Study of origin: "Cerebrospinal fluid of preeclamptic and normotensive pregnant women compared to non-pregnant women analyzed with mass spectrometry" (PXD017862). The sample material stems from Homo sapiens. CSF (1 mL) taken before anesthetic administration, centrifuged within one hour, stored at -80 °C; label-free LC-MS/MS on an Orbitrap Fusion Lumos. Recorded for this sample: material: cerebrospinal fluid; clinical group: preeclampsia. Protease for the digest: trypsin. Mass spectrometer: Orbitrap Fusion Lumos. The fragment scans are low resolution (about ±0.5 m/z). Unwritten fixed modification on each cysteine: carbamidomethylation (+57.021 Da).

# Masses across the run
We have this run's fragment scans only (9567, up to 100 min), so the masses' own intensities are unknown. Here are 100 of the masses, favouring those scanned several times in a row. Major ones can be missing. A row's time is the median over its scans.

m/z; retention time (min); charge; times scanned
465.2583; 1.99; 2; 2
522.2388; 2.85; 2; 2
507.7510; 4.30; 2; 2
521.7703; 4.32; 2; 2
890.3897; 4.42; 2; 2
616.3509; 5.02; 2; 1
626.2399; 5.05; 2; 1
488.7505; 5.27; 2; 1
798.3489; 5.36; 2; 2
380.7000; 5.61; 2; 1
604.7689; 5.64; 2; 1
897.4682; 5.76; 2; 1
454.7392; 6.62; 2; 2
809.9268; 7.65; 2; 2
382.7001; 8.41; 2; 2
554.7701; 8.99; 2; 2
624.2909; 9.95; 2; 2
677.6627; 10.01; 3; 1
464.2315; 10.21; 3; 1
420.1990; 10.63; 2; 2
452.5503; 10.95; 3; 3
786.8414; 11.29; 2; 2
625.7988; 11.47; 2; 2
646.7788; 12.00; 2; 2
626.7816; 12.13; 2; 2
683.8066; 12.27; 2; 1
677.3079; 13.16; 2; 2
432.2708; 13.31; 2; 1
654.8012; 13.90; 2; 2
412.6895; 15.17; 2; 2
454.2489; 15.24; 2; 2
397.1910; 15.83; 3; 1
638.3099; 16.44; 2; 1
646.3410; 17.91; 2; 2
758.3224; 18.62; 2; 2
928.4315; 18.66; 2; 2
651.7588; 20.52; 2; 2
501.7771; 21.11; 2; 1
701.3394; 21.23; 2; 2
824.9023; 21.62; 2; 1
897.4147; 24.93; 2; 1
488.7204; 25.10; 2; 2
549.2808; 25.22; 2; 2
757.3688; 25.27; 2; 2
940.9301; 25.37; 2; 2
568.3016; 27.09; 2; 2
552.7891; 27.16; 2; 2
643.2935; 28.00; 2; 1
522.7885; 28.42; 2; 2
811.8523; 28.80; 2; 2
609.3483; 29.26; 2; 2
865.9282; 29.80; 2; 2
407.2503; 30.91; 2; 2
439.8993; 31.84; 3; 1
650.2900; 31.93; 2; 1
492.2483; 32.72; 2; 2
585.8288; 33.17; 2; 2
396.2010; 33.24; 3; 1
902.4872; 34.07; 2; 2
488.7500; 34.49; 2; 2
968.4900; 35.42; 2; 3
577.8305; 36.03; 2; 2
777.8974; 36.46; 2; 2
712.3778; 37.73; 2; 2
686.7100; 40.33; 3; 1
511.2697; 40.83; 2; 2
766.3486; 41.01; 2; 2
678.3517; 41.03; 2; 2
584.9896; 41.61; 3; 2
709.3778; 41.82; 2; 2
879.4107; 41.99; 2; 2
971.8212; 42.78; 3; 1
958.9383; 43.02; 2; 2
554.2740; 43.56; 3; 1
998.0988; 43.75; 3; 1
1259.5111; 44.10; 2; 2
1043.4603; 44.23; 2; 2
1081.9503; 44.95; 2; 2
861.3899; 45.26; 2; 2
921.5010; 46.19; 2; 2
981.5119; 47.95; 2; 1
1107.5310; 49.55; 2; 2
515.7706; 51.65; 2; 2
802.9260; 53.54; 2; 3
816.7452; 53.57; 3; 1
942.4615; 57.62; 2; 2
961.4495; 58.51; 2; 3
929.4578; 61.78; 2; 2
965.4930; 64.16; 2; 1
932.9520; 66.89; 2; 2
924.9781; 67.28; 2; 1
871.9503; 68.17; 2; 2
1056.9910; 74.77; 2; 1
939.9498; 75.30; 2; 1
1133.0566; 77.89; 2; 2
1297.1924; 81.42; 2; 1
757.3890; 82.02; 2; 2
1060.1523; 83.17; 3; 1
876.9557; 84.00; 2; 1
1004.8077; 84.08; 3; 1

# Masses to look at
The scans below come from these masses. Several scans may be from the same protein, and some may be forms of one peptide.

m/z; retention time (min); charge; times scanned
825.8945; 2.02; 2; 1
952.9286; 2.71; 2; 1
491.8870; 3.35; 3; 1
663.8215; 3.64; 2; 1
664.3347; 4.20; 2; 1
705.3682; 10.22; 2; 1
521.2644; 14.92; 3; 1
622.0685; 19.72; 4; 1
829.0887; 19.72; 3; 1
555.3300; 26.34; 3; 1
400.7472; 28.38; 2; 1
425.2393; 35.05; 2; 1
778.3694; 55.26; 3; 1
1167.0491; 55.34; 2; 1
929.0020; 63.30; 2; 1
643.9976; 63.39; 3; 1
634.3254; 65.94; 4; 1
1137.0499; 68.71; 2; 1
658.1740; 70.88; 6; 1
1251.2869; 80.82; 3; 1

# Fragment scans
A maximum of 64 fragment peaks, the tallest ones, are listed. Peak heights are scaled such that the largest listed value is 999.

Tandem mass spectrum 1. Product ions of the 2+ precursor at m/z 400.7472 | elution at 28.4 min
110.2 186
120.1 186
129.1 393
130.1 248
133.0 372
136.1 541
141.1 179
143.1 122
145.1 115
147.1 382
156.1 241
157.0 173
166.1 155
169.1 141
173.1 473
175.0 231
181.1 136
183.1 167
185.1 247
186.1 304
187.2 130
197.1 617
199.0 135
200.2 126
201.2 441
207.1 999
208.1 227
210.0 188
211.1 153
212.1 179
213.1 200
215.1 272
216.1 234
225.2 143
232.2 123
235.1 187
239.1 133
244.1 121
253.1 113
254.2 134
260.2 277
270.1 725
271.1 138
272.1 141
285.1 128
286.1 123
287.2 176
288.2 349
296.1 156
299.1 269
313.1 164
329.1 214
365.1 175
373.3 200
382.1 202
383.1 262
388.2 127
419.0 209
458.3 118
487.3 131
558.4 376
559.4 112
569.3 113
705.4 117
Rank 1: no peptide assigned

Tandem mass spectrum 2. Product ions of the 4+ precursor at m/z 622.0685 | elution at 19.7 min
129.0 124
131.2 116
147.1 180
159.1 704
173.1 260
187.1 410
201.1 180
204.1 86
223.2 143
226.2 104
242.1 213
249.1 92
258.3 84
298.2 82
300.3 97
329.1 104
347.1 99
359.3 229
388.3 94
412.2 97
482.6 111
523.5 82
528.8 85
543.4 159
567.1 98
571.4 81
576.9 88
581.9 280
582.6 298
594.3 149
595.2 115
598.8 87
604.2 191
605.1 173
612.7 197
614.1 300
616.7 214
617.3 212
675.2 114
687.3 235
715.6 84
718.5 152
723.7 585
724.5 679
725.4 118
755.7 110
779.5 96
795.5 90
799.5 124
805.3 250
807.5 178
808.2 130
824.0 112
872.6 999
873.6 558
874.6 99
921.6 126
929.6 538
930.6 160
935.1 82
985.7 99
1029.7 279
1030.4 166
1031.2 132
Rank 1: SVLQSINPAEPHKECPNPKPDK
Confidence: 99%
Source protein: Semaphorin-7A (SEMA7A, O75326)
Peak annotations:
129.0 124 unknown
131.2 116 unknown
147.1 180 y1
159.1 704 a2
173.1 260 unknown
187.1 410 b2
201.1 180 unknown
204.1 86 unknown
223.2 143 unknown
226.2 104 unknown
242.1 213 unknown
249.1 92 unknown
258.3 84 unknown
298.2 82 unknown
300.3 97 b3
329.1 104 unknown
347.1 99 unknown
359.3 229 y3
388.3 94 unknown
412.2 97 unknown
482.6 111 unknown
523.5 82 unknown
528.8 85 unknown
543.4 159 unknown
567.1 98 unknown
571.4 81 unknown
576.9 88 unknown
581.9 280 unknown
582.6 298 unknown
594.3 149 unknown
595.2 115 unknown
598.8 87 unknown
604.2 191 unknown
605.1 173 unknown
612.7 197 unknown
614.1 300 unknown
616.7 214 unknown
617.3 212 unknown
675.2 114 y11^2+
687.3 235 unknown
715.6 84 unknown
718.5 152 unknown
723.7 585 y12^2+
724.5 679 unknown
725.4 118 unknown
755.7 110 unknown
779.5 96 unknown
795.5 90 y7
799.5 124 unknown
805.3 250 unknown
807.5 178 unknown
808.2 130 unknown
824.0 112 y14^2+
872.6 999 y15^2+
873.6 558 unknown
874.6 99 unknown
921.6 126 unknown
929.6 538 y16^2+
930.6 160 unknown
935.1 82 unknown
985.7 99 unknown
1029.7 279 y18^2+
1030.4 166 unknown
1031.2 132 unknown

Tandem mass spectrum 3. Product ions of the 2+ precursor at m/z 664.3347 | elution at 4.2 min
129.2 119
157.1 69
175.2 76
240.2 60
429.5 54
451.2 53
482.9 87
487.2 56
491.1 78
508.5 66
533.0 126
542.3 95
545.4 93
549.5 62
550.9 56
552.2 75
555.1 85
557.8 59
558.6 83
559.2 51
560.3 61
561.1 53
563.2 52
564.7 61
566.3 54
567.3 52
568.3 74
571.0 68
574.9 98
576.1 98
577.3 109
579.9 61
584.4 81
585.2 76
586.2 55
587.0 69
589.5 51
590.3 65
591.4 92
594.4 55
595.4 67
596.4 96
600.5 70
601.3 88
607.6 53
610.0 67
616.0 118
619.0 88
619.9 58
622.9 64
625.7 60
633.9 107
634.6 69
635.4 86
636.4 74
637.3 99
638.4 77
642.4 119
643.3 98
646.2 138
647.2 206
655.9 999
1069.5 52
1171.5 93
Rank 1: no confident match

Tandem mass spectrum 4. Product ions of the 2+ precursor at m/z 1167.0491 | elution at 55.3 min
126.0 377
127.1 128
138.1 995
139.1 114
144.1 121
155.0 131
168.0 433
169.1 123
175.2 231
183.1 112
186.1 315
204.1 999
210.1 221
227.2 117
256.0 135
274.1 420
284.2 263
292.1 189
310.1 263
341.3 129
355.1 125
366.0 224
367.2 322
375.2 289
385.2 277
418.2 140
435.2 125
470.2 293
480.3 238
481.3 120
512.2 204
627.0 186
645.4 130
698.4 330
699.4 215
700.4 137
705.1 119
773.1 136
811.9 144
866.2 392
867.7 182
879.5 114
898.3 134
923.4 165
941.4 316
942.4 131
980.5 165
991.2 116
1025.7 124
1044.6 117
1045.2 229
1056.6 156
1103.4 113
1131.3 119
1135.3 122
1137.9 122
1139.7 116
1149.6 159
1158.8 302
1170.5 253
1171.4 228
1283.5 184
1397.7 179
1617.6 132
Rank 1: GPETLFAGYNLNDNEWHTVR
Confidence: 99%
Source protein: Neurexin-1 (NRXN1, Q9ULB1)
Peak annotations:
126.0 377 unknown
127.1 128 unknown
138.1 995 unknown
139.1 114 unknown
144.1 121 unknown
155.0 131 b2
168.0 433 unknown
169.1 123 unknown
175.2 231 y1
183.1 112 unknown
186.1 315 unknown
204.1 999 unknown
210.1 221 unknown
227.2 117 unknown
256.0 135 unknown
274.1 420 y2
284.2 263 b3
292.1 189 unknown
310.1 263 unknown
341.3 129 unknown
355.1 125 unknown
366.0 224 unknown
367.2 322 b4-H2O
375.2 289 y3
385.2 277 b4
418.2 140 unknown
435.2 125 unknown
470.2 293 a5
480.3 238 b5-H2O
481.3 120 unknown
512.2 204 y4
627.0 186 unknown
645.4 130 b6
698.4 330 y5
699.4 215 unknown
700.4 137 unknown
705.1 119 unknown
773.1 136 unknown
811.9 144 unknown
866.2 392 unknown
867.7 182 unknown
879.5 114 unknown
898.3 134 unknown
923.4 165 y7-H2O
941.4 316 y7
942.4 131 y7 13C
980.5 165 unknown
991.2 116 unknown
1025.7 124 y17^2+
1044.6 117 unknown
1045.2 229 unknown
1056.6 156 y8
1103.4 113 unknown
1131.3 119 unknown
1135.3 122 unknown
1137.9 122 unknown
1139.7 116 unknown
1149.6 159 unknown
1158.8 302 unknown
1170.5 253 y9
1171.4 228 y9 13C
1283.5 184 y10
1397.7 179 y11
1617.6 132 y13

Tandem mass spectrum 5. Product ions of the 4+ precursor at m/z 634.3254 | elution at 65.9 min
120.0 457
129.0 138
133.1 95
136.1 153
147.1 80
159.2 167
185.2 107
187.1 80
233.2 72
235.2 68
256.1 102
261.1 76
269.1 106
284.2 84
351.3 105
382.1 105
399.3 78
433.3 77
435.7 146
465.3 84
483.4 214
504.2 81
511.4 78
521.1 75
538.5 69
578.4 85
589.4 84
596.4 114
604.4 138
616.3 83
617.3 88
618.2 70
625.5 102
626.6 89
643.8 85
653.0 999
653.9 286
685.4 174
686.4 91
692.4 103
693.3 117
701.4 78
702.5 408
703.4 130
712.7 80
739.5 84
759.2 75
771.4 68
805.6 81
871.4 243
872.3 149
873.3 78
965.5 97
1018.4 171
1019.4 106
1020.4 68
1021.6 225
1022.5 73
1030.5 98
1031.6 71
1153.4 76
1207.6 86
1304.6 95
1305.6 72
Rank 1: MHITLCDFIVPWDTLSTTQKK
Confidence: 99%
Source protein: Metalloproteinase inhibitor 2 (TIMP2, P16035)
Peak annotations:
120.0 457 imm. F
129.0 138 unknown
133.1 95 unknown
136.1 153 unknown
147.1 80 y1
159.2 167 imm. W
185.2 107 unknown
187.1 80 unknown
233.2 72 unknown
235.2 68 unknown
256.1 102 unknown
261.1 76 unknown
269.1 106 b2
284.2 84 unknown
351.3 105 unknown
382.1 105 b3
399.3 78 unknown
433.3 77 unknown
435.7 146 unknown
465.3 84 b4-H2O
483.4 214 unknown
504.2 81 y4
511.4 78 y9^2+
521.1 75 unknown
538.5 69 unknown
578.4 85 b5-H2O
589.4 84 unknown
596.4 114 b5
604.4 138 y10^2+
616.3 83 unknown
617.3 88 unknown
618.2 70 unknown
625.5 102 unknown
626.6 89 unknown
643.8 85 y11-H2O^2+
653.0 999 y11^2+
653.9 286 unknown
685.4 174 unknown
686.4 91 unknown
692.4 103 y6
693.3 117 unknown
701.4 78 unknown
702.5 408 y12^2+
703.4 130 unknown
712.7 80 unknown
739.5 84 unknown
759.2 75 y13^2+
771.4 68 unknown
805.6 81 y7
871.4 243 b7
872.3 149 b7 13C
873.3 78 unknown
965.5 97 b16^2+
1018.4 171 b8
1019.4 106 b8 13C
1020.4 68 unknown
1021.6 225 y9
1022.5 73 y9 13C
1030.5 98 unknown
1031.6 71 unknown
1153.4 76 unknown
1207.6 86 y10
1304.6 95 y11
1305.6 72 y11 13C

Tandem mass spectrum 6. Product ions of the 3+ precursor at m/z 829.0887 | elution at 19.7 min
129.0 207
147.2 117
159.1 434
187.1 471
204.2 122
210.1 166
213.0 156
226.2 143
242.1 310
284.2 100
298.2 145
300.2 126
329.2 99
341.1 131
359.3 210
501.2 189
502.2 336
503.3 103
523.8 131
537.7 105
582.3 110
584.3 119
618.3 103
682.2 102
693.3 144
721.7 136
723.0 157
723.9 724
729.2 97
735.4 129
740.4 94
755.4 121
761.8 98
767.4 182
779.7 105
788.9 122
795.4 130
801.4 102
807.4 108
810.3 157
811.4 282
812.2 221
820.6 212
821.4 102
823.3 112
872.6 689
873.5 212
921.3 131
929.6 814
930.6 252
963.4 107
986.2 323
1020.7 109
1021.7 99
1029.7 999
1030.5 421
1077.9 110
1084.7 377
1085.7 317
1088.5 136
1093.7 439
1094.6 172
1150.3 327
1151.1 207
The same neutral mass as scan 2, at another charge and at about the same time. Shared peaks include scan 2's b3, y1, y3, y7, y12^2+, y15^2+, y16^2+ and y18^2+.
Rank 1: SVLQSINPAEPHKECPNPKPDK
Confidence: 99%
Source protein: Semaphorin-7A (SEMA7A, O75326)
Peak annotations:
129.0 207 unknown
147.2 117 y1
159.1 434 a2
187.1 471 b2
204.2 122 unknown
210.1 166 unknown
213.0 156 unknown
226.2 143 unknown
242.1 310 unknown
284.2 100 unknown
298.2 145 unknown
300.2 126 b3
329.2 99 unknown
341.1 131 unknown
359.3 210 y3
501.2 189 unknown
502.2 336 unknown
503.3 103 unknown
523.8 131 unknown
537.7 105 unknown
582.3 110 y15^3+
584.3 119 y5
618.3 103 unknown
682.2 102 unknown
693.3 144 unknown
721.7 136 unknown
723.0 157 unknown
723.9 724 y12^2+
729.2 97 unknown
735.4 129 unknown
740.4 94 unknown
755.4 121 unknown
761.8 98 unknown
767.4 182 y20^3+
779.7 105 unknown
788.9 122 y13^2+
795.4 130 y7
801.4 102 unknown
807.4 108 unknown
810.3 157 unknown
811.4 282 unknown
812.2 221 unknown
820.6 212 unknown
821.4 102 unknown
823.3 112 precursor-H2O^3+
872.6 689 y15^2+
873.5 212 unknown
921.3 131 unknown
929.6 814 y16^2+
930.6 252 unknown
963.4 107 unknown
986.2 323 y17^2+
1020.7 109 unknown
1021.7 99 unknown
1029.7 999 y18^2+
1030.5 421 unknown
1077.9 110 unknown
1084.7 377 y9
1085.7 317 y9 13C
1088.5 136 unknown
1093.7 439 y19^2+
1094.6 172 unknown
1150.3 327 y20^2+
1151.1 207 unknown

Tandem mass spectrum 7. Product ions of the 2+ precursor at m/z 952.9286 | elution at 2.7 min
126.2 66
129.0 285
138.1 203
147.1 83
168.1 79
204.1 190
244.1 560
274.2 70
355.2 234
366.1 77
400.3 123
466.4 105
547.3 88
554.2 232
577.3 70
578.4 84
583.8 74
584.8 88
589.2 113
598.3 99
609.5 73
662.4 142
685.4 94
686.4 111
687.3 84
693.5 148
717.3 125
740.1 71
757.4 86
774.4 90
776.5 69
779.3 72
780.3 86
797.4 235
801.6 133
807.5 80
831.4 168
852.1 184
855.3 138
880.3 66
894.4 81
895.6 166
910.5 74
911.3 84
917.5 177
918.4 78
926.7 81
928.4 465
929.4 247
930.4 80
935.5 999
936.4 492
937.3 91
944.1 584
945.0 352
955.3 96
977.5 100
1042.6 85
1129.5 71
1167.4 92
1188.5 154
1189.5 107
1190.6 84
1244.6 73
Rank 1: DSTKDDNSNPGGKTDEPK
Confidence: 99%
Source protein: Secretogranin-3 (SCG3, Q8WXD2)
Peak annotations:
126.2 66 unknown
129.0 285 y1-H2O
138.1 203 unknown
147.1 83 y1
168.1 79 unknown
204.1 190 unknown
244.1 560 y2
274.2 70 unknown
355.2 234 y3-H2O
366.1 77 unknown
400.3 123 unknown
466.4 105 unknown
547.3 88 b5
554.2 232 unknown
577.3 70 unknown
578.4 84 unknown
583.8 74 unknown
584.8 88 unknown
589.2 113 y5
598.3 99 unknown
609.5 73 unknown
662.4 142 b6
685.4 94 unknown
686.4 111 unknown
687.3 84 unknown
693.5 148 unknown
717.3 125 y6
740.1 71 unknown
757.4 86 y7-NH3
774.4 90 y7
776.5 69 unknown
779.3 72 unknown
780.3 86 unknown
797.4 235 unknown
801.6 133 y15^2+
807.5 80 unknown
831.4 168 y8
852.1 184 y16^2+
855.3 138 unknown
880.3 66 unknown
894.4 81 unknown
895.6 166 y17^2+
910.5 74 y9-H2O
911.3 84 unknown
917.5 177 unknown
918.4 78 unknown
926.7 81 unknown
928.4 465 y9
929.4 247 y9 13C
930.4 80 unknown
935.5 999 unknown
936.4 492 unknown
937.3 91 unknown
944.1 584 precursor-H2O^2+
945.0 352 unknown
955.3 96 unknown
977.5 100 unknown
1042.6 85 y10
1129.5 71 y11
1167.4 92 unknown
1188.5 154 b12
1189.5 107 b12 13C
1190.6 84 unknown
1244.6 73 unknown

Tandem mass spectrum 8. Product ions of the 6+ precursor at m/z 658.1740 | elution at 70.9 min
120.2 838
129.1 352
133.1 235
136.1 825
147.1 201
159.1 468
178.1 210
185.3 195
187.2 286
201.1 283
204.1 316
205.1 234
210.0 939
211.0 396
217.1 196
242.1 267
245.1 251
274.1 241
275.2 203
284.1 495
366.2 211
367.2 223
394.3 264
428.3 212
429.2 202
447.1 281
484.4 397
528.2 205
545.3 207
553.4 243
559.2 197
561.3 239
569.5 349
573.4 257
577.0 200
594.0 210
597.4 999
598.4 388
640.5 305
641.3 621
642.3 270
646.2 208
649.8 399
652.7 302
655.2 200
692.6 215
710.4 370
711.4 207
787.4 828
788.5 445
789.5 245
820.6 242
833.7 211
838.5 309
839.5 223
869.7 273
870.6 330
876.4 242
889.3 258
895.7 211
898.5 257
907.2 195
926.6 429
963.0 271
Rank 1: RILTILQWLTLPDHERPSVYAFYSEQPDFSGHK
Confidence: 90%
Source protein: Autotaxin (ENPP2, Q13822)
Peak annotations:
120.2 838 imm. F
129.1 352 a1 or y1-H2O
133.1 235 unknown
136.1 825 imm. Y
147.1 201 y1
159.1 468 imm. W
178.1 210 unknown
185.3 195 unknown
187.2 286 unknown
201.1 283 unknown
204.1 316 unknown
205.1 234 unknown
210.0 939 unknown
211.0 396 unknown
217.1 196 unknown
242.1 267 a2
245.1 251 unknown
274.1 241 unknown
275.2 203 unknown
284.1 495 y2
366.2 211 unknown
367.2 223 unknown
394.3 264 y7^2+
428.3 212 y4
429.2 202 unknown
447.1 281 unknown
484.4 397 b4
528.2 205 unknown
545.3 207 unknown
553.4 243 unknown
559.2 197 unknown
561.3 239 unknown
569.5 349 b9^2+
573.4 257 unknown
577.0 200 unknown
594.0 210 unknown
597.4 999 b5
598.4 388 b5 13C
640.5 305 unknown
641.3 621 unknown
642.3 270 unknown
646.2 208 unknown
649.8 399 unknown
652.7 302 unknown
655.2 200 precursor-H2O^6+
692.6 215 b6-H2O
710.4 370 b6
711.4 207 b6 13C
787.4 828 y7
788.5 445 y7 13C
789.5 245 unknown
820.6 242 unknown
833.7 211 unknown
838.5 309 b7
839.5 223 unknown
869.7 273 unknown
870.6 330 unknown
876.4 242 unknown
889.3 258 unknown
895.7 211 unknown
898.5 257 unknown
907.2 195 unknown
926.6 429 unknown
963.0 271 unknown

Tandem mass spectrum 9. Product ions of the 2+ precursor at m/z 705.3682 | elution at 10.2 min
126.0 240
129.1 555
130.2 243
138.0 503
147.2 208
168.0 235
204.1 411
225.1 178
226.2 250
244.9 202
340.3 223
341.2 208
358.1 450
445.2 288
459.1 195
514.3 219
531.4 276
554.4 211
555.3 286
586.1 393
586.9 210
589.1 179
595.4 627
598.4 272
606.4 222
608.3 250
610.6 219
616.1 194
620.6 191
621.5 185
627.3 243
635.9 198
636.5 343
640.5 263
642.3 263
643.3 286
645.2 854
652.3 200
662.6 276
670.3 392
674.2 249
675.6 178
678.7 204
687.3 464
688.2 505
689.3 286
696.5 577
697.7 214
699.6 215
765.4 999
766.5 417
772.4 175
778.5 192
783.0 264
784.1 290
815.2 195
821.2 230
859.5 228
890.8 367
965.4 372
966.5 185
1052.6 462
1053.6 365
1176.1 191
Rank 1: GYHSSLPNPRPGK
Confidence: 99%
Source protein: Semaphorin-7A (SEMA7A, O75326)
Peak annotations:
126.0 240 unknown
129.1 555 y1-H2O
130.2 243 unknown
138.0 503 unknown
147.2 208 y1
168.0 235 unknown
204.1 411 y2
225.1 178 unknown
226.2 250 unknown
244.9 202 unknown
340.3 223 unknown
341.2 208 unknown
358.1 450 b3
445.2 288 b4
459.1 195 unknown
514.3 219 unknown
531.4 276 unknown
554.4 211 y5
555.3 286 b10^2+
586.1 393 unknown
586.9 210 unknown
589.1 179 unknown
595.4 627 y11^2+
598.4 272 unknown
606.4 222 unknown
608.3 250 unknown
610.6 219 unknown
616.1 194 unknown
620.6 191 unknown
621.5 185 unknown
627.3 243 b6-H2O
635.9 198 unknown
636.5 343 unknown
640.5 263 unknown
642.3 263 unknown
643.3 286 unknown
645.2 854 b6
652.3 200 unknown
662.6 276 unknown
670.3 392 unknown
674.2 249 unknown
675.6 178 unknown
678.7 204 unknown
687.3 464 unknown
688.2 505 unknown
689.3 286 unknown
696.5 577 precursor-H2O^2+
697.7 214 unknown
699.6 215 unknown
765.4 999 y7
766.5 417 y7 13C
772.4 175 unknown
778.5 192 unknown
783.0 264 unknown
784.1 290 unknown
815.2 195 unknown
821.2 230 unknown
859.5 228 unknown
890.8 367 unknown
965.4 372 y9
966.5 185 y9 13C
1052.6 462 y10
1053.6 365 y10 13C
1176.1 191 unknown

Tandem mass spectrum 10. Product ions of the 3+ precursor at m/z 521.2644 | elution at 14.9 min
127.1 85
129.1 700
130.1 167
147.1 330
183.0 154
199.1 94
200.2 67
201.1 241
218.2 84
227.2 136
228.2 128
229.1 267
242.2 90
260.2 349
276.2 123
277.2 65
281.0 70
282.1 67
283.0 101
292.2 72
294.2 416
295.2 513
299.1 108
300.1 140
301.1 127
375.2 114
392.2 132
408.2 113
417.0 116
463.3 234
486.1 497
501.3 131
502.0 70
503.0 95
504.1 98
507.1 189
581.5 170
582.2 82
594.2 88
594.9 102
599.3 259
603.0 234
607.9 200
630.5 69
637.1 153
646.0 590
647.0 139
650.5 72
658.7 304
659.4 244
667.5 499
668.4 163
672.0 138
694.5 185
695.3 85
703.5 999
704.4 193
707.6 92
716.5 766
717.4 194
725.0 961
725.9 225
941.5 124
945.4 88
Rank 1: IDLEQMEQTVDLK
Confidence: 99%
Source protein: Neuronal acetylcholine receptor subunit alpha-2 (CHRNA2, Q15822)
Peak annotations:
127.1 85 unknown
129.1 700 y1-H2O
130.1 167 unknown
147.1 330 y1
183.0 154 unknown
199.1 94 unknown
200.2 67 unknown
201.1 241 a2
218.2 84 unknown
227.2 136 unknown
228.2 128 unknown
229.1 267 b2
242.2 90 y2-H2O
260.2 349 y2
276.2 123 unknown
277.2 65 unknown
281.0 70 unknown
282.1 67 unknown
283.0 101 unknown
292.2 72 unknown
294.2 416 unknown
295.2 513 unknown
299.1 108 unknown
300.1 140 unknown
301.1 127 unknown
375.2 114 y3
392.2 132 unknown
408.2 113 unknown
417.0 116 y7^2+
463.3 234 unknown
486.1 497 unknown
501.3 131 unknown
502.0 70 unknown
503.0 95 unknown
504.1 98 unknown
507.1 189 unknown
581.5 170 unknown
582.2 82 unknown
594.2 88 unknown
594.9 102 unknown
599.3 259 b5
603.0 234 unknown
607.9 200 unknown
630.5 69 unknown
637.1 153 unknown
646.0 590 unknown
647.0 139 unknown
650.5 72 unknown
658.7 304 unknown
659.4 244 unknown
667.5 499 y11^2+
668.4 163 unknown
672.0 138 unknown
694.5 185 unknown
695.3 85 unknown
703.5 999 y6
704.4 193 y6 13C
707.6 92 unknown
716.5 766 unknown
717.4 194 unknown
725.0 961 y12^2+
725.9 225 unknown
941.5 124 unknown
945.4 88 unknown

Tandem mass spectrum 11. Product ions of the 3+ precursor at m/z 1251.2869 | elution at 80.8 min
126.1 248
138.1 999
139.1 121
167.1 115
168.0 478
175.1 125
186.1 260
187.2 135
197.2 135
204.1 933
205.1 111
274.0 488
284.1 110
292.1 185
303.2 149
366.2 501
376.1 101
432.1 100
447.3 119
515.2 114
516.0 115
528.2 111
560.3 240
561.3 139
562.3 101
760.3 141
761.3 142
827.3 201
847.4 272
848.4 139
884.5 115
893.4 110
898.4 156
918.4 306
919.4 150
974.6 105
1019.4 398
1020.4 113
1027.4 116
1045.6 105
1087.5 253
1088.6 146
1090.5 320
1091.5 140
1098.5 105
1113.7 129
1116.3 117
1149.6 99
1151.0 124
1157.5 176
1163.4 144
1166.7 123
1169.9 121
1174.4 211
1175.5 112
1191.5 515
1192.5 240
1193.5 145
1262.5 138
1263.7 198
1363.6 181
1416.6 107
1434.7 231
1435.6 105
Rank 1: VYLALGDQNLSPDVTLEGDAFVATATATASAEQEGAR
Confidence: 99%
Source protein: Intercellular adhesion molecule 5 (ICAM5, Q9UMF0)
Peak annotations:
126.1 248 unknown
138.1 999 unknown
139.1 121 unknown
167.1 115 unknown
168.0 478 unknown
175.1 125 y1
186.1 260 unknown
187.2 135 unknown
197.2 135 unknown
204.1 933 unknown
205.1 111 unknown
274.0 488 unknown
284.1 110 unknown
292.1 185 unknown
303.2 149 y3
366.2 501 unknown
376.1 101 b3
432.1 100 y4
447.3 119 b4
515.2 114 unknown
516.0 115 unknown
528.2 111 unknown
560.3 240 b5 or y5
561.3 139 unknown
562.3 101 unknown
760.3 141 y7
761.3 142 unknown
827.3 201 unknown
847.4 272 y8
848.4 139 y8 13C
884.5 115 unknown
893.4 110 unknown
898.4 156 unknown
918.4 306 y9
919.4 150 y9 13C
974.6 105 unknown
1019.4 398 y10
1020.4 113 y10 13C
1027.4 116 y21^2+ or b20-H2O^2+
1045.6 105 unknown
1087.5 253 b10
1088.6 146 b10 13C
1090.5 320 y11
1091.5 140 y11 13C
1098.5 105 unknown
1113.7 129 unknown
1116.3 117 unknown
1149.6 99 unknown
1151.0 124 unknown
1157.5 176 b11-NH3
1163.4 144 unknown
1166.7 123 unknown
1169.9 121 unknown
1174.4 211 unknown
1175.5 112 unknown
1191.5 515 y12
1192.5 240 y12 13C
1193.5 145 unknown
1262.5 138 y13
1263.7 198 unknown
1363.6 181 y14
1416.6 107 y15-H2O
1434.7 231 y15
1435.6 105 y15 13C

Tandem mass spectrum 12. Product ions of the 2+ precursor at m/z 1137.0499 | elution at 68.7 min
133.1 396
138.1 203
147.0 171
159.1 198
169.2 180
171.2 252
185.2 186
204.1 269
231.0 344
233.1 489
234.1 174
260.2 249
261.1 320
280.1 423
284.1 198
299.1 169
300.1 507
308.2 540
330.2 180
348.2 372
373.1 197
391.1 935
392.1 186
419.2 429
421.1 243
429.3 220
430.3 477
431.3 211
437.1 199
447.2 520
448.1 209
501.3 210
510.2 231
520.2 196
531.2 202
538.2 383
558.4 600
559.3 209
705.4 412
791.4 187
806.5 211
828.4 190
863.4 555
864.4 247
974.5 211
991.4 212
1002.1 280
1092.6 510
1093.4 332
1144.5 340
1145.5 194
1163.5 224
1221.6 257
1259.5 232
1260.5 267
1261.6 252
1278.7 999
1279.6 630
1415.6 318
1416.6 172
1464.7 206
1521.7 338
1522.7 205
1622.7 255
Rank 1: TECFITGWGETQGTFGAGLLK
Confidence: 99%
Source protein: Plasminogen (PLG, P00747)
Peak annotations:
133.1 396 unknown
138.1 203 unknown
147.0 171 y1
159.1 198 imm. W
169.2 180 unknown
171.2 252 unknown
185.2 186 unknown
204.1 269 unknown
231.0 344 b2
233.1 489 unknown
234.1 174 unknown
260.2 249 y2
261.1 320 unknown
280.1 423 unknown
284.1 198 unknown
299.1 169 unknown
300.1 507 unknown
308.2 540 unknown
330.2 180 unknown
348.2 372 unknown
373.1 197 b3-H2O
391.1 935 b3
392.1 186 b3 13C
419.2 429 unknown
421.1 243 unknown
429.3 220 unknown
430.3 477 y4
431.3 211 unknown
437.1 199 unknown
447.2 520 unknown
448.1 209 unknown
501.3 210 y5
510.2 231 a4
520.2 196 b4-H2O
531.2 202 unknown
538.2 383 b4
558.4 600 y6
559.3 209 y6 13C
705.4 412 y7
791.4 187 b7-H2O
806.5 211 y8
828.4 190 unknown
863.4 555 y9
864.4 247 y9 13C
974.5 211 y10-NH3
991.4 212 y10
1002.1 280 unknown
1092.6 510 y11
1093.4 332 y11 13C
1144.5 340 unknown
1145.5 194 unknown
1163.5 224 b10-H2O
1221.6 257 y12
1259.5 232 unknown
1260.5 267 unknown
1261.6 252 unknown
1278.7 999 y13
1279.6 630 y13 13C
1415.6 318 unknown
1416.6 172 unknown
1464.7 206 y14
1521.7 338 y15
1522.7 205 y15 13C
1622.7 255 y16

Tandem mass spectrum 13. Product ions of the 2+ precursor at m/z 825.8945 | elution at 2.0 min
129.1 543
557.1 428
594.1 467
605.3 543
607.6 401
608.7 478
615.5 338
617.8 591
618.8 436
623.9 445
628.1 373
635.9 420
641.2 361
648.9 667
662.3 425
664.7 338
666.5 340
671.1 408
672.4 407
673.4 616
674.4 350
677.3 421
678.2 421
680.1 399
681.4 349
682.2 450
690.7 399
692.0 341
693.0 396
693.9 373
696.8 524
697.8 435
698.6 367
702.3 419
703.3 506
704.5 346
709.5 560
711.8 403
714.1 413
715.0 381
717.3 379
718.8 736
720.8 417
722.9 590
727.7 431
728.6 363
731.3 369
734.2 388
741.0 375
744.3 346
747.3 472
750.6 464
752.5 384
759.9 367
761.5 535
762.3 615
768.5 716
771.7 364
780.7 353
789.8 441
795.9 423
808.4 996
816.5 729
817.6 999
Rank 1: DVKDKETTENENTK
Confidence: 99%
Source protein: Secretogranin-1 (CHGB, P05060)
Peak annotations:
129.1 543 unknown
557.1 428 unknown
594.1 467 unknown
605.3 543 y5
607.6 401 unknown
608.7 478 unknown
615.5 338 unknown
617.8 591 unknown
618.8 436 unknown
623.9 445 unknown
628.1 373 unknown
635.9 420 unknown
641.2 361 unknown
648.9 667 unknown
662.3 425 unknown
664.7 338 unknown
666.5 340 unknown
671.1 408 unknown
672.4 407 unknown
673.4 616 unknown
674.4 350 unknown
677.3 421 unknown
678.2 421 unknown
680.1 399 unknown
681.4 349 unknown
682.2 450 unknown
690.7 399 unknown
692.0 341 unknown
693.0 396 unknown
693.9 373 unknown
696.8 524 unknown
697.8 435 unknown
698.6 367 unknown
702.3 419 unknown
703.3 506 unknown
704.5 346 unknown
709.5 560 unknown
711.8 403 unknown
714.1 413 unknown
715.0 381 unknown
717.3 379 unknown
718.8 736 unknown
720.8 417 unknown
722.9 590 unknown
727.7 431 unknown
728.6 363 unknown
731.3 369 unknown
734.2 388 y6
741.0 375 unknown
744.3 346 unknown
747.3 472 unknown
750.6 464 unknown
752.5 384 unknown
759.9 367 unknown
761.5 535 unknown
762.3 615 unknown
768.5 716 unknown
771.7 364 unknown
780.7 353 unknown
789.8 441 unknown
795.9 423 unknown
808.4 996 unknown
816.5 729 unknown
817.6 999 unknown

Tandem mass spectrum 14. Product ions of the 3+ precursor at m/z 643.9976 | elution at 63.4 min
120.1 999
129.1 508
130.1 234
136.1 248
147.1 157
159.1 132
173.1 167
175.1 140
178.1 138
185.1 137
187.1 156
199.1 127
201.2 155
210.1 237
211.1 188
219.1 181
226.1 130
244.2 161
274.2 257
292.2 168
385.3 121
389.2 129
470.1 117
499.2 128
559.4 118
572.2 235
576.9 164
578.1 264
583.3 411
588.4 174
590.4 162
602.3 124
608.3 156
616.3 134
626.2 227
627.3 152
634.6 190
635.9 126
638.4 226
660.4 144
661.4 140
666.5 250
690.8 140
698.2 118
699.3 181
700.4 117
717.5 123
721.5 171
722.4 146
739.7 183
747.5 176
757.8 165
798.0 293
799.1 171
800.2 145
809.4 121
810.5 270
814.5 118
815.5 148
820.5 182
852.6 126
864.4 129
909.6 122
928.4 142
Rank 1: EMQVASDLFVGGIPPDVR
Confidence: 90%
Source protein: Neurexin-2 (NRXN2, Q9P2S2)
Peak annotations:
120.1 999 imm. F
129.1 508 unknown
130.1 234 unknown
136.1 248 unknown
147.1 157 unknown
159.1 132 unknown
173.1 167 unknown
175.1 140 y1
178.1 138 unknown
185.1 137 unknown
187.1 156 unknown
199.1 127 unknown
201.2 155 unknown
210.1 237 unknown
211.1 188 unknown
219.1 181 unknown
226.1 130 unknown
244.2 161 unknown
274.2 257 y2
292.2 168 unknown
385.3 121 unknown
389.2 129 y3 or b3
470.1 117 unknown
499.2 128 unknown
559.4 118 b5
572.2 235 unknown
576.9 164 unknown
578.1 264 unknown
583.3 411 y5
588.4 174 unknown
590.4 162 unknown
602.3 124 unknown
608.3 156 unknown
616.3 134 unknown
626.2 227 unknown
627.3 152 unknown
634.6 190 unknown
635.9 126 unknown
638.4 226 unknown
660.4 144 unknown
661.4 140 unknown
666.5 250 unknown
690.8 140 unknown
698.2 118 unknown
699.3 181 unknown
700.4 117 unknown
717.5 123 unknown
721.5 171 unknown
722.4 146 unknown
739.7 183 unknown
747.5 176 unknown
757.8 165 unknown
798.0 293 unknown
799.1 171 unknown
800.2 145 unknown
809.4 121 unknown
810.5 270 y8
814.5 118 unknown
815.5 148 unknown
820.5 182 unknown
852.6 126 unknown
864.4 129 unknown
909.6 122 y9
928.4 142 unknown

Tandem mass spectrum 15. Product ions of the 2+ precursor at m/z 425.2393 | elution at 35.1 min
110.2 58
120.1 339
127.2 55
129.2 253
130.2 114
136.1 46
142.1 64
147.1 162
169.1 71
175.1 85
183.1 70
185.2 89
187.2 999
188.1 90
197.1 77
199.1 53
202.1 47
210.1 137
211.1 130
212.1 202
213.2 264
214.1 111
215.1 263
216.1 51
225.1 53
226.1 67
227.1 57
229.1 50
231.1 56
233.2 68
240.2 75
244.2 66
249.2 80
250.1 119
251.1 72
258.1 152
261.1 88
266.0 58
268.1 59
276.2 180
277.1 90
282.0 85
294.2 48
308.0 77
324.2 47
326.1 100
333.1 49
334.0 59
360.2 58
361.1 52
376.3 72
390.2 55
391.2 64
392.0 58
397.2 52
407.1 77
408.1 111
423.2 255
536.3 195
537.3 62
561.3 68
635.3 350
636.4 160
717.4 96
Rank 1: DVVLFEK
Confidence: 95%
Source protein: Plasminogen (PLG, P00747) (or a close relative)
Peak annotations:
110.2 58 unknown
120.1 339 imm. F
127.2 55 unknown
129.2 253 y1-H2O
130.2 114 unknown
136.1 46 unknown
142.1 64 unknown
147.1 162 y1
169.1 71 unknown
175.1 85 unknown
183.1 70 unknown
185.2 89 unknown
187.2 999 a2
188.1 90 unknown
197.1 77 b2-H2O
199.1 53 unknown
202.1 47 unknown
210.1 137 unknown
211.1 130 unknown
212.1 202 unknown
213.2 264 unknown
214.1 111 unknown
215.1 263 b2
216.1 51 unknown
225.1 53 unknown
226.1 67 unknown
227.1 57 unknown
229.1 50 unknown
231.1 56 unknown
233.2 68 unknown
240.2 75 unknown
244.2 66 unknown
249.2 80 unknown
250.1 119 unknown
251.1 72 unknown
258.1 152 y2-H2O
261.1 88 unknown
266.0 58 unknown
268.1 59 unknown
276.2 180 y2
277.1 90 unknown
282.0 85 unknown
294.2 48 unknown
308.0 77 unknown
324.2 47 unknown
326.1 100 unknown
333.1 49 unknown
334.0 59 unknown
360.2 58 unknown
361.1 52 unknown
376.3 72 unknown
390.2 55 unknown
391.2 64 unknown
392.0 58 unknown
397.2 52 unknown
407.1 77 unknown
408.1 111 unknown
423.2 255 y3
536.3 195 y4
537.3 62 y4 13C
561.3 68 unknown
635.3 350 y5
636.4 160 y5 13C
717.4 96 unknown

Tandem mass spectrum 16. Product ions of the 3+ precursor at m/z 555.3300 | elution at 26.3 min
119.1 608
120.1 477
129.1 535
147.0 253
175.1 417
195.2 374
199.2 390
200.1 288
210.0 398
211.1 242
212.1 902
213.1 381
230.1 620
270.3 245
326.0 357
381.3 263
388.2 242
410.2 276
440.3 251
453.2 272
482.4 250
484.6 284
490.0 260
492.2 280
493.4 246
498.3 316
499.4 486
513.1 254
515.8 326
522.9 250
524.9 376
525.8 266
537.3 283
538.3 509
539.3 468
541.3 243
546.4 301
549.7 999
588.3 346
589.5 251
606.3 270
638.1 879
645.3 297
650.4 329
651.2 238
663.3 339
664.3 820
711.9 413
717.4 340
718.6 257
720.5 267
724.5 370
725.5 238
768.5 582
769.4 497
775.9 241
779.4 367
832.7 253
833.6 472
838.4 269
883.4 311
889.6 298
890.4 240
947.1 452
Rank 1: KPNLQVFLGKHNLR
Confidence: 99%
Source protein: Kallikrein-6 (KLK6, Q92876)
Peak annotations:
119.1 608 unknown
120.1 477 unknown
129.1 535 unknown
147.0 253 unknown
175.1 417 y1
195.2 374 unknown
199.2 390 unknown
200.1 288 unknown
210.0 398 unknown
211.1 242 unknown
212.1 902 unknown
213.1 381 unknown
230.1 620 unknown
270.3 245 y2-H2O or y4^2+
326.0 357 unknown
381.3 263 unknown
388.2 242 unknown
410.2 276 unknown
440.3 251 unknown
453.2 272 b4
482.4 250 unknown
484.6 284 unknown
490.0 260 unknown
492.2 280 unknown
493.4 246 unknown
498.3 316 unknown
499.4 486 b9^2+
513.1 254 unknown
515.8 326 unknown
522.9 250 unknown
524.9 376 unknown
525.8 266 unknown
537.3 283 unknown
538.3 509 unknown
539.3 468 unknown
541.3 243 unknown
546.4 301 unknown
549.7 999 unknown
588.3 346 unknown
589.5 251 unknown
606.3 270 y10^2+
638.1 879 unknown
645.3 297 unknown
650.4 329 unknown
651.2 238 unknown
663.3 339 y11^2+ or b6-NH3
664.3 820 unknown
711.9 413 unknown
717.4 340 unknown
718.6 257 unknown
720.5 267 unknown
724.5 370 y6
725.5 238 unknown
768.5 582 y13^2+
769.4 497 unknown
775.9 241 unknown
779.4 367 unknown
832.7 253 unknown
833.6 472 unknown
838.4 269 unknown
883.4 311 unknown
889.6 298 unknown
890.4 240 unknown
947.1 452 unknown

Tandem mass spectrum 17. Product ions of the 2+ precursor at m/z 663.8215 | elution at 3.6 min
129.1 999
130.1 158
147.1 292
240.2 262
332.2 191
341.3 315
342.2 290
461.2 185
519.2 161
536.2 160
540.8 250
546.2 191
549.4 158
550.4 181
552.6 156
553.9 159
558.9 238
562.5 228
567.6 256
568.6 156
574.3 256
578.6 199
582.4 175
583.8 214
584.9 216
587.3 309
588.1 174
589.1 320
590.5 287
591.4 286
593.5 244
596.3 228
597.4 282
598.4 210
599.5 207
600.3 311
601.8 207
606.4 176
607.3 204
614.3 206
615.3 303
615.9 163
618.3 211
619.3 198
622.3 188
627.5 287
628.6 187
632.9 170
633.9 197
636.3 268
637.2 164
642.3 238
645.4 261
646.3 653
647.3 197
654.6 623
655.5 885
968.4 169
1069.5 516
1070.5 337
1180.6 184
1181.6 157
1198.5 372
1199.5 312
Rank 1: KEFEM[Oxidation]SNLQGK
Confidence: 99%
Source protein: Myosin-4 (MYH4, Q9Y623)
Peak annotations:
129.1 999 y1-H2O
130.1 158 unknown
147.1 292 y1
240.2 262 b2-H2O
332.2 191 y3
341.3 315 b5^2+
342.2 290 unknown
461.2 185 unknown
519.2 161 unknown
536.2 160 unknown
540.8 250 unknown
546.2 191 unknown
549.4 158 unknown
550.4 181 unknown
552.6 156 unknown
553.9 159 unknown
558.9 238 unknown
562.5 228 unknown
567.6 256 unknown
568.6 156 unknown
574.3 256 unknown
578.6 199 unknown
582.4 175 unknown
583.8 214 unknown
584.9 216 unknown
587.3 309 unknown
588.1 174 unknown
589.1 320 unknown
590.5 287 unknown
591.4 286 unknown
593.5 244 unknown
596.3 228 unknown
597.4 282 unknown
598.4 210 unknown
599.5 207 unknown
600.3 311 unknown
601.8 207 unknown
606.4 176 unknown
607.3 204 unknown
614.3 206 unknown
615.3 303 unknown
615.9 163 unknown
618.3 211 unknown
619.3 198 unknown
622.3 188 unknown
627.5 287 unknown
628.6 187 unknown
632.9 170 unknown
633.9 197 unknown
636.3 268 unknown
637.2 164 unknown
642.3 238 unknown
645.4 261 unknown
646.3 653 y6
647.3 197 y6 13C
654.6 623 precursor-H2O^2+
655.5 885 unknown
968.4 169 unknown
1069.5 516 y9
1070.5 337 y9 13C
1180.6 184 b10
1181.6 157 b10 13C
1198.5 372 y10
1199.5 312 y10 13C

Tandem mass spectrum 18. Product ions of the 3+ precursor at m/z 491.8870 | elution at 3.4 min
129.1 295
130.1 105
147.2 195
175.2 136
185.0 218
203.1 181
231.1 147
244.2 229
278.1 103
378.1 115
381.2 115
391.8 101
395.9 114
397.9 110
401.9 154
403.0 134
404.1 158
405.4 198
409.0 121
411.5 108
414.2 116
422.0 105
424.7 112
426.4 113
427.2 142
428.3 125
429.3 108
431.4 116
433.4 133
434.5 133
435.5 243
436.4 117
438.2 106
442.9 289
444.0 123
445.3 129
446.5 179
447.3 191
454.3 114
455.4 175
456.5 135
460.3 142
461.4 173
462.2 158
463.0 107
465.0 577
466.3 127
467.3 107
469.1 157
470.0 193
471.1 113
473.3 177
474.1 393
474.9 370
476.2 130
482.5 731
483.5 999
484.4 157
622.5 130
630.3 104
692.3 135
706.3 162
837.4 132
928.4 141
Relative to scan 7, this peptide measures about 431.20 Da lighter. Recurring here: that scan's y1, y2 and y9. Shifted by that mass: that scan's b6 to 231.1 (b2 here).
Rank 1: DDNSNPGGKTDEPK
Confidence: 90%
Source protein: Secretogranin-3 (SCG3, Q8WXD2)
Peak annotations:
129.1 295 y1-H2O
130.1 105 unknown
147.2 195 y1
175.2 136 unknown
185.0 218 unknown
203.1 181 a2
231.1 147 b2
244.2 229 y2
278.1 103 unknown
378.1 115 unknown
381.2 115 unknown
391.8 101 unknown
395.9 114 unknown
397.9 110 unknown
401.9 154 unknown
403.0 134 unknown
404.1 158 unknown
405.4 198 unknown
409.0 121 unknown
411.5 108 unknown
414.2 116 unknown
422.0 105 unknown
424.7 112 unknown
426.4 113 unknown
427.2 142 unknown
428.3 125 unknown
429.3 108 unknown
431.4 116 unknown
433.4 133 unknown
434.5 133 unknown
435.5 243 unknown
436.4 117 unknown
438.2 106 unknown
442.9 289 unknown
444.0 123 unknown
445.3 129 unknown
446.5 179 unknown
447.3 191 unknown
454.3 114 unknown
455.4 175 unknown
456.5 135 unknown
460.3 142 unknown
461.4 173 unknown
462.2 158 unknown
463.0 107 unknown
465.0 577 y9^2+
466.3 127 unknown
467.3 107 unknown
469.1 157 unknown
470.0 193 unknown
471.1 113 unknown
473.3 177 unknown
474.1 393 unknown
474.9 370 unknown
476.2 130 unknown
482.5 731 unknown
483.5 999 unknown
484.4 157 unknown
622.5 130 y12^2+
630.3 104 unknown
692.3 135 unknown
706.3 162 unknown
837.4 132 unknown
928.4 141 y9

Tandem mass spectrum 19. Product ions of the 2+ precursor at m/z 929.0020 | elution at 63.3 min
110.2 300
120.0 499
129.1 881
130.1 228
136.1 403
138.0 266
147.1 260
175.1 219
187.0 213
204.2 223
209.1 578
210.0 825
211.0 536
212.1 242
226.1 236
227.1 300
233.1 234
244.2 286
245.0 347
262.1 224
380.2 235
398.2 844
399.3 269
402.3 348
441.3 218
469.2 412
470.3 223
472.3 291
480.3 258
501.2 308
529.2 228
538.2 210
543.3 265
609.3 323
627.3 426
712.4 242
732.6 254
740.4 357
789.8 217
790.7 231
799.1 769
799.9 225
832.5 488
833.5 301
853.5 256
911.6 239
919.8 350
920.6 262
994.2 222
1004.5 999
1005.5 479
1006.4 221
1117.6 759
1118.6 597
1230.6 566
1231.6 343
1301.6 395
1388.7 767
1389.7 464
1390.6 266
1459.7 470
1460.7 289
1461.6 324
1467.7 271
Rank 1: LFHASALLGDTMVVLGGR
Confidence: 99%
Source protein: Multiple epidermal growth factor-like domains protein 8 (MEGF8, Q7Z7M0)
Peak annotations:
110.2 300 imm. H
120.0 499 imm. F
129.1 881 unknown
130.1 228 unknown
136.1 403 unknown
138.0 266 unknown
147.1 260 unknown
175.1 219 y1
187.0 213 unknown
204.2 223 unknown
209.1 578 unknown
210.0 825 unknown
211.0 536 unknown
212.1 242 unknown
226.1 236 unknown
227.1 300 unknown
233.1 234 a2
244.2 286 unknown
245.0 347 unknown
262.1 224 unknown
380.2 235 b3-H2O
398.2 844 b3
399.3 269 b3 13C
402.3 348 y4
441.3 218 a4
469.2 412 b4
470.3 223 unknown
472.3 291 unknown
480.3 258 unknown
501.2 308 y5
529.2 228 unknown
538.2 210 b5-H2O
543.3 265 unknown
609.3 323 b6-H2O
627.3 426 b6
712.4 242 a7
732.6 254 unknown
740.4 357 b7
789.8 217 unknown
790.7 231 unknown
799.1 769 y16^2+
799.9 225 unknown
832.5 488 y8
833.5 301 y8 13C
853.5 256 b8
911.6 239 unknown
919.8 350 precursor-H2O^2+
920.6 262 unknown
994.2 222 unknown
1004.5 999 y10
1005.5 479 y10 13C
1006.4 221 unknown
1117.6 759 y11
1118.6 597 y11 13C
1230.6 566 y12
1231.6 343 y12 13C
1301.6 395 y13
1388.7 767 y14
1389.7 464 y14 13C
1390.6 266 unknown
1459.7 470 y15
1460.7 289 y15 13C
1461.6 324 unknown
1467.7 271 unknown

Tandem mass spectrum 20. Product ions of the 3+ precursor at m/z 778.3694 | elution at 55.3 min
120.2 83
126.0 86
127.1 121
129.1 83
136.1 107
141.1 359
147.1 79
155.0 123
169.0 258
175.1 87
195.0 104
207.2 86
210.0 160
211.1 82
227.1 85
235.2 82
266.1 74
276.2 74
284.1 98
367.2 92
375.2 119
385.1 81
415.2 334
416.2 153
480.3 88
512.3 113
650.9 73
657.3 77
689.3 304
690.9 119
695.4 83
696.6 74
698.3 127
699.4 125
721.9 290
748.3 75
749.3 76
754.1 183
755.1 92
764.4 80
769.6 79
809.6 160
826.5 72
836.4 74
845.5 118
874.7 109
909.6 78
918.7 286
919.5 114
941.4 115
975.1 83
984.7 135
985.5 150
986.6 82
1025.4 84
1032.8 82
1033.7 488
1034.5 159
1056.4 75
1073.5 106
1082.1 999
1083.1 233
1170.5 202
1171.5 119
The same neutral mass as scan 4, in a different charge state and at about the same time. The peaks in common include that scan's y1, y3, y4, y5, y7, y8, y9 and y17^2+.
Rank 1: GPETLFAGYNLNDNEWHTVR
Confidence: 99%
Source protein: Neurexin-1 (NRXN1, Q9ULB1)
Peak annotations:
120.2 83 imm. F
126.0 86 unknown
127.1 121 a2
129.1 83 unknown
136.1 107 imm. Y
141.1 359 unknown
147.1 79 unknown
155.0 123 b2
169.0 258 unknown
175.1 87 y1
195.0 104 unknown
207.2 86 unknown
210.0 160 unknown
211.1 82 unknown
227.1 85 unknown
235.2 82 unknown
266.1 74 b3-H2O
276.2 74 unknown
284.1 98 b3
367.2 92 b4-H2O
375.2 119 y3
385.1 81 b4
415.2 334 unknown
416.2 153 unknown
480.3 88 b5-H2O
512.3 113 y4
650.9 73 unknown
657.3 77 unknown
689.3 304 unknown
690.9 119 unknown
695.4 83 unknown
696.6 74 unknown
698.3 127 y5
699.4 125 unknown
721.9 290 unknown
748.3 75 unknown
749.3 76 unknown
754.1 183 b14^2+
755.1 92 unknown
764.4 80 unknown
769.6 79 unknown
809.6 160 y13^2+ or b15-H2O^2+
826.5 72 unknown
836.4 74 unknown
845.5 118 unknown
874.7 109 unknown
909.6 78 y15-H2O^2+
918.7 286 y15^2+
919.5 114 unknown
941.4 115 y7
975.1 83 y16^2+
984.7 135 unknown
985.5 150 unknown
986.6 82 unknown
1025.4 84 y17^2+
1032.8 82 unknown
1033.7 488 unknown
1034.5 159 unknown
1056.4 75 y8
1073.5 106 unknown
1082.1 999 unknown
1083.1 233 unknown
1170.5 202 y9
1171.5 119 y9 13C

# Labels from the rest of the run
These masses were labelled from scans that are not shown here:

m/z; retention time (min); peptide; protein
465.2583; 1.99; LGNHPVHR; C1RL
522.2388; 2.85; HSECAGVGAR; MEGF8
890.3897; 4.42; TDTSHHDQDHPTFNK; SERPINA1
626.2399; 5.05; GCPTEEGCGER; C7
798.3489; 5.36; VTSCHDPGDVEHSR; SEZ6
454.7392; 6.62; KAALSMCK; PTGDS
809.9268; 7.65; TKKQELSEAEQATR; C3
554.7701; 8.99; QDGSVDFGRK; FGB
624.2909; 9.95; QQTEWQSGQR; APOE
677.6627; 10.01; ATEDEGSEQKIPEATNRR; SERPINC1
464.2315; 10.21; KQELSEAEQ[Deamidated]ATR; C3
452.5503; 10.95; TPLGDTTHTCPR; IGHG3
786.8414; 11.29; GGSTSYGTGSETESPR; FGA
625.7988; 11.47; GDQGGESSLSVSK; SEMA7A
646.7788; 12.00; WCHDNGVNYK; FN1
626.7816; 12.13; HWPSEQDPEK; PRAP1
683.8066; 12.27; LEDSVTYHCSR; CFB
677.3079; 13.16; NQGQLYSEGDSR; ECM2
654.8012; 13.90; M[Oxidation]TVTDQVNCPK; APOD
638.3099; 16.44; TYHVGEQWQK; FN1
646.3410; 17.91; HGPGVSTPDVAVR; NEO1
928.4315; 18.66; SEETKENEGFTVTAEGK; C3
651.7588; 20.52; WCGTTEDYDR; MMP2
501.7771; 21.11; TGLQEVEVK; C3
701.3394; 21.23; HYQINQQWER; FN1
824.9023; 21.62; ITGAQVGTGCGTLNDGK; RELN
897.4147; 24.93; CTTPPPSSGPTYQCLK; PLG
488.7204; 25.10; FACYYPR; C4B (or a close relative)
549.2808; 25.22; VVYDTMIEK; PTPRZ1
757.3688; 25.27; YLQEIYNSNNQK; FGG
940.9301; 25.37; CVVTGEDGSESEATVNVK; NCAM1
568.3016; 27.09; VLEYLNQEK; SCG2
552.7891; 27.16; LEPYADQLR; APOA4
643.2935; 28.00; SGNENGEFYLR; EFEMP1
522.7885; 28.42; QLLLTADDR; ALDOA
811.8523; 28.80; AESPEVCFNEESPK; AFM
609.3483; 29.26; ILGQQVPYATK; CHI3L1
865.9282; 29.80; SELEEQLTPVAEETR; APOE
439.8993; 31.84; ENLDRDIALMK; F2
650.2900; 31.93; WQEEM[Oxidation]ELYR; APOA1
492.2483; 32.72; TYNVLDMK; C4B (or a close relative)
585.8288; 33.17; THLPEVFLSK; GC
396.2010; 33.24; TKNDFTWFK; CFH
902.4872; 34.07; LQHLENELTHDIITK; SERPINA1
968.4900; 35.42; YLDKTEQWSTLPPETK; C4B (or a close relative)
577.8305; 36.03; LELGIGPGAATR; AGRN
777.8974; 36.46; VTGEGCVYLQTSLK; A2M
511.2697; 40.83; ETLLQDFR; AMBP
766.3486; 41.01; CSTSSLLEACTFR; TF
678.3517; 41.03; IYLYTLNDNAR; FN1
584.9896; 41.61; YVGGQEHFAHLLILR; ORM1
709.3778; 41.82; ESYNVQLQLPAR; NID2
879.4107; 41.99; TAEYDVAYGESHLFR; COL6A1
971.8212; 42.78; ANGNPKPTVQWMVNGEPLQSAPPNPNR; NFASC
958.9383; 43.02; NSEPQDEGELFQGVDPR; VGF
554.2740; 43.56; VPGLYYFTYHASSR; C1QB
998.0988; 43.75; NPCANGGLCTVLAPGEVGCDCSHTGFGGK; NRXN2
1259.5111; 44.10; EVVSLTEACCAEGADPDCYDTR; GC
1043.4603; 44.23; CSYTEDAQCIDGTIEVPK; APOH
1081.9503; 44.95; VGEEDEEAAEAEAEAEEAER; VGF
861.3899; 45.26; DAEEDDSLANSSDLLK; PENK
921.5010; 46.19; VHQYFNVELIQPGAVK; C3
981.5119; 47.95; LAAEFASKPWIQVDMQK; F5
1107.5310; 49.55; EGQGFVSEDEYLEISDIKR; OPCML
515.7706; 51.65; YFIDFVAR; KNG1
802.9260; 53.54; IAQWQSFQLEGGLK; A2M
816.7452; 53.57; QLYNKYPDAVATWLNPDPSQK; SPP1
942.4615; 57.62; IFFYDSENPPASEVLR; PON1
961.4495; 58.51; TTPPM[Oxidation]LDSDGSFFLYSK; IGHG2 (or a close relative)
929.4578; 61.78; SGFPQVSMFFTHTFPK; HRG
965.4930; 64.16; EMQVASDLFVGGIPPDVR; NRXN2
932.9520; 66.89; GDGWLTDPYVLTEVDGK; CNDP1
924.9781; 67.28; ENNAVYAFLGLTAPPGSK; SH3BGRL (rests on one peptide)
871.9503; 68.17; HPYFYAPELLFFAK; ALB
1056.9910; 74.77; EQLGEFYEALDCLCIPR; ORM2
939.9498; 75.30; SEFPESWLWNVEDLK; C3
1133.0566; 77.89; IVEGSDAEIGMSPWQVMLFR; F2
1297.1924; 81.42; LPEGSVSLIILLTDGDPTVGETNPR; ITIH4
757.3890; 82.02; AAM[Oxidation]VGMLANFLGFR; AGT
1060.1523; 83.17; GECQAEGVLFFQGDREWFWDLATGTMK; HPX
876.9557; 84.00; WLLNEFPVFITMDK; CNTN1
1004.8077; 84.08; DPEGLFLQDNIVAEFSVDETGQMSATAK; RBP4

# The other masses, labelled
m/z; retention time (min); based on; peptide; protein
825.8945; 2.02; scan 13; DVKDKETTENENTK; CHGB
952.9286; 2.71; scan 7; DSTKDDNSNPGGKTDEPK; SCG3
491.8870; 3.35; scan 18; DDNSNPGGKTDEPK; SCG3
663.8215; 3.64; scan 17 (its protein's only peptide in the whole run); KEFEM[Oxidation]SNLQGK; MYH4 (rests on one peptide)
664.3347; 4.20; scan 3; unknown; -
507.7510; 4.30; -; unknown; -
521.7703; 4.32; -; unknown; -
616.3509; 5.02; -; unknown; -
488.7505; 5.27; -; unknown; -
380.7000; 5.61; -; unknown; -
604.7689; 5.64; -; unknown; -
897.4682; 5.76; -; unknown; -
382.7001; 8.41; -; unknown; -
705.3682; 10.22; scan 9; GYHSSLPNPRPGK; SEMA7A
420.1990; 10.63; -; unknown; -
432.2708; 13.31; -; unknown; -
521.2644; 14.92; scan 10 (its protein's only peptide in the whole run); IDLEQMEQTVDLK; CHRNA2 (rests on one peptide)
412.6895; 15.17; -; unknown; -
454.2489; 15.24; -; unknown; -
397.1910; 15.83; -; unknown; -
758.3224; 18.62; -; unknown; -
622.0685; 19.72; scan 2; SVLQSINPAEPHKECPNPKPDK; SEMA7A
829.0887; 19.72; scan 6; SVLQSINPAEPHKECPNPKPDK; SEMA7A
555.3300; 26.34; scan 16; KPNLQVFLGKHNLR; KLK6
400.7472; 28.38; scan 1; unknown; -
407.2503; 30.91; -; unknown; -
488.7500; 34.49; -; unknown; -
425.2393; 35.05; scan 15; DVVLFEK; PLG (or a close relative)
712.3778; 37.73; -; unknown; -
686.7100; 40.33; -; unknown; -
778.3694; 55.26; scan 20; GPETLFAGYNLNDNEWHTVR; NRXN1
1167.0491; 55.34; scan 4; GPETLFAGYNLNDNEWHTVR; NRXN1
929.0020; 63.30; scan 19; LFHASALLGDTMVVLGGR; MEGF8
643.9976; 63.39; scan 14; EMQVASDLFVGGIPPDVR; NRXN2
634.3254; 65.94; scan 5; MHITLCDFIVPWDTLSTTQKK; TIMP2
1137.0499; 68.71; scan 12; TECFITGWGETQGTFGAGLLK; PLG
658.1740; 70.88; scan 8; RILTILQWLTLPDHERPSVYAFYSEQPDFSGHK; ENPP2
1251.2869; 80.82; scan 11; VYLALGDQNLSPDVTLEGDAFVATATATASAEQEGAR; ICAM5

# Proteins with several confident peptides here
- Scans 2, 6 and 9: 2 peptides of Semaphorin-7A (SEMA7A, O75326). These scans cover residues 353-365 and 527-548 of its 666 residues.
- Scans 7 and 18: 2 peptides of Secretogranin-3 (SCG3, Q8WXD2). These scans cover residues 385-402 of its 468 residues.
- Scans 12 and 15: 2 peptides of Plasminogen (PLG, P00747). These scans cover residues 90-96 and 697-717 of its 810 residues. 1 of the peptides could also come from a close relative.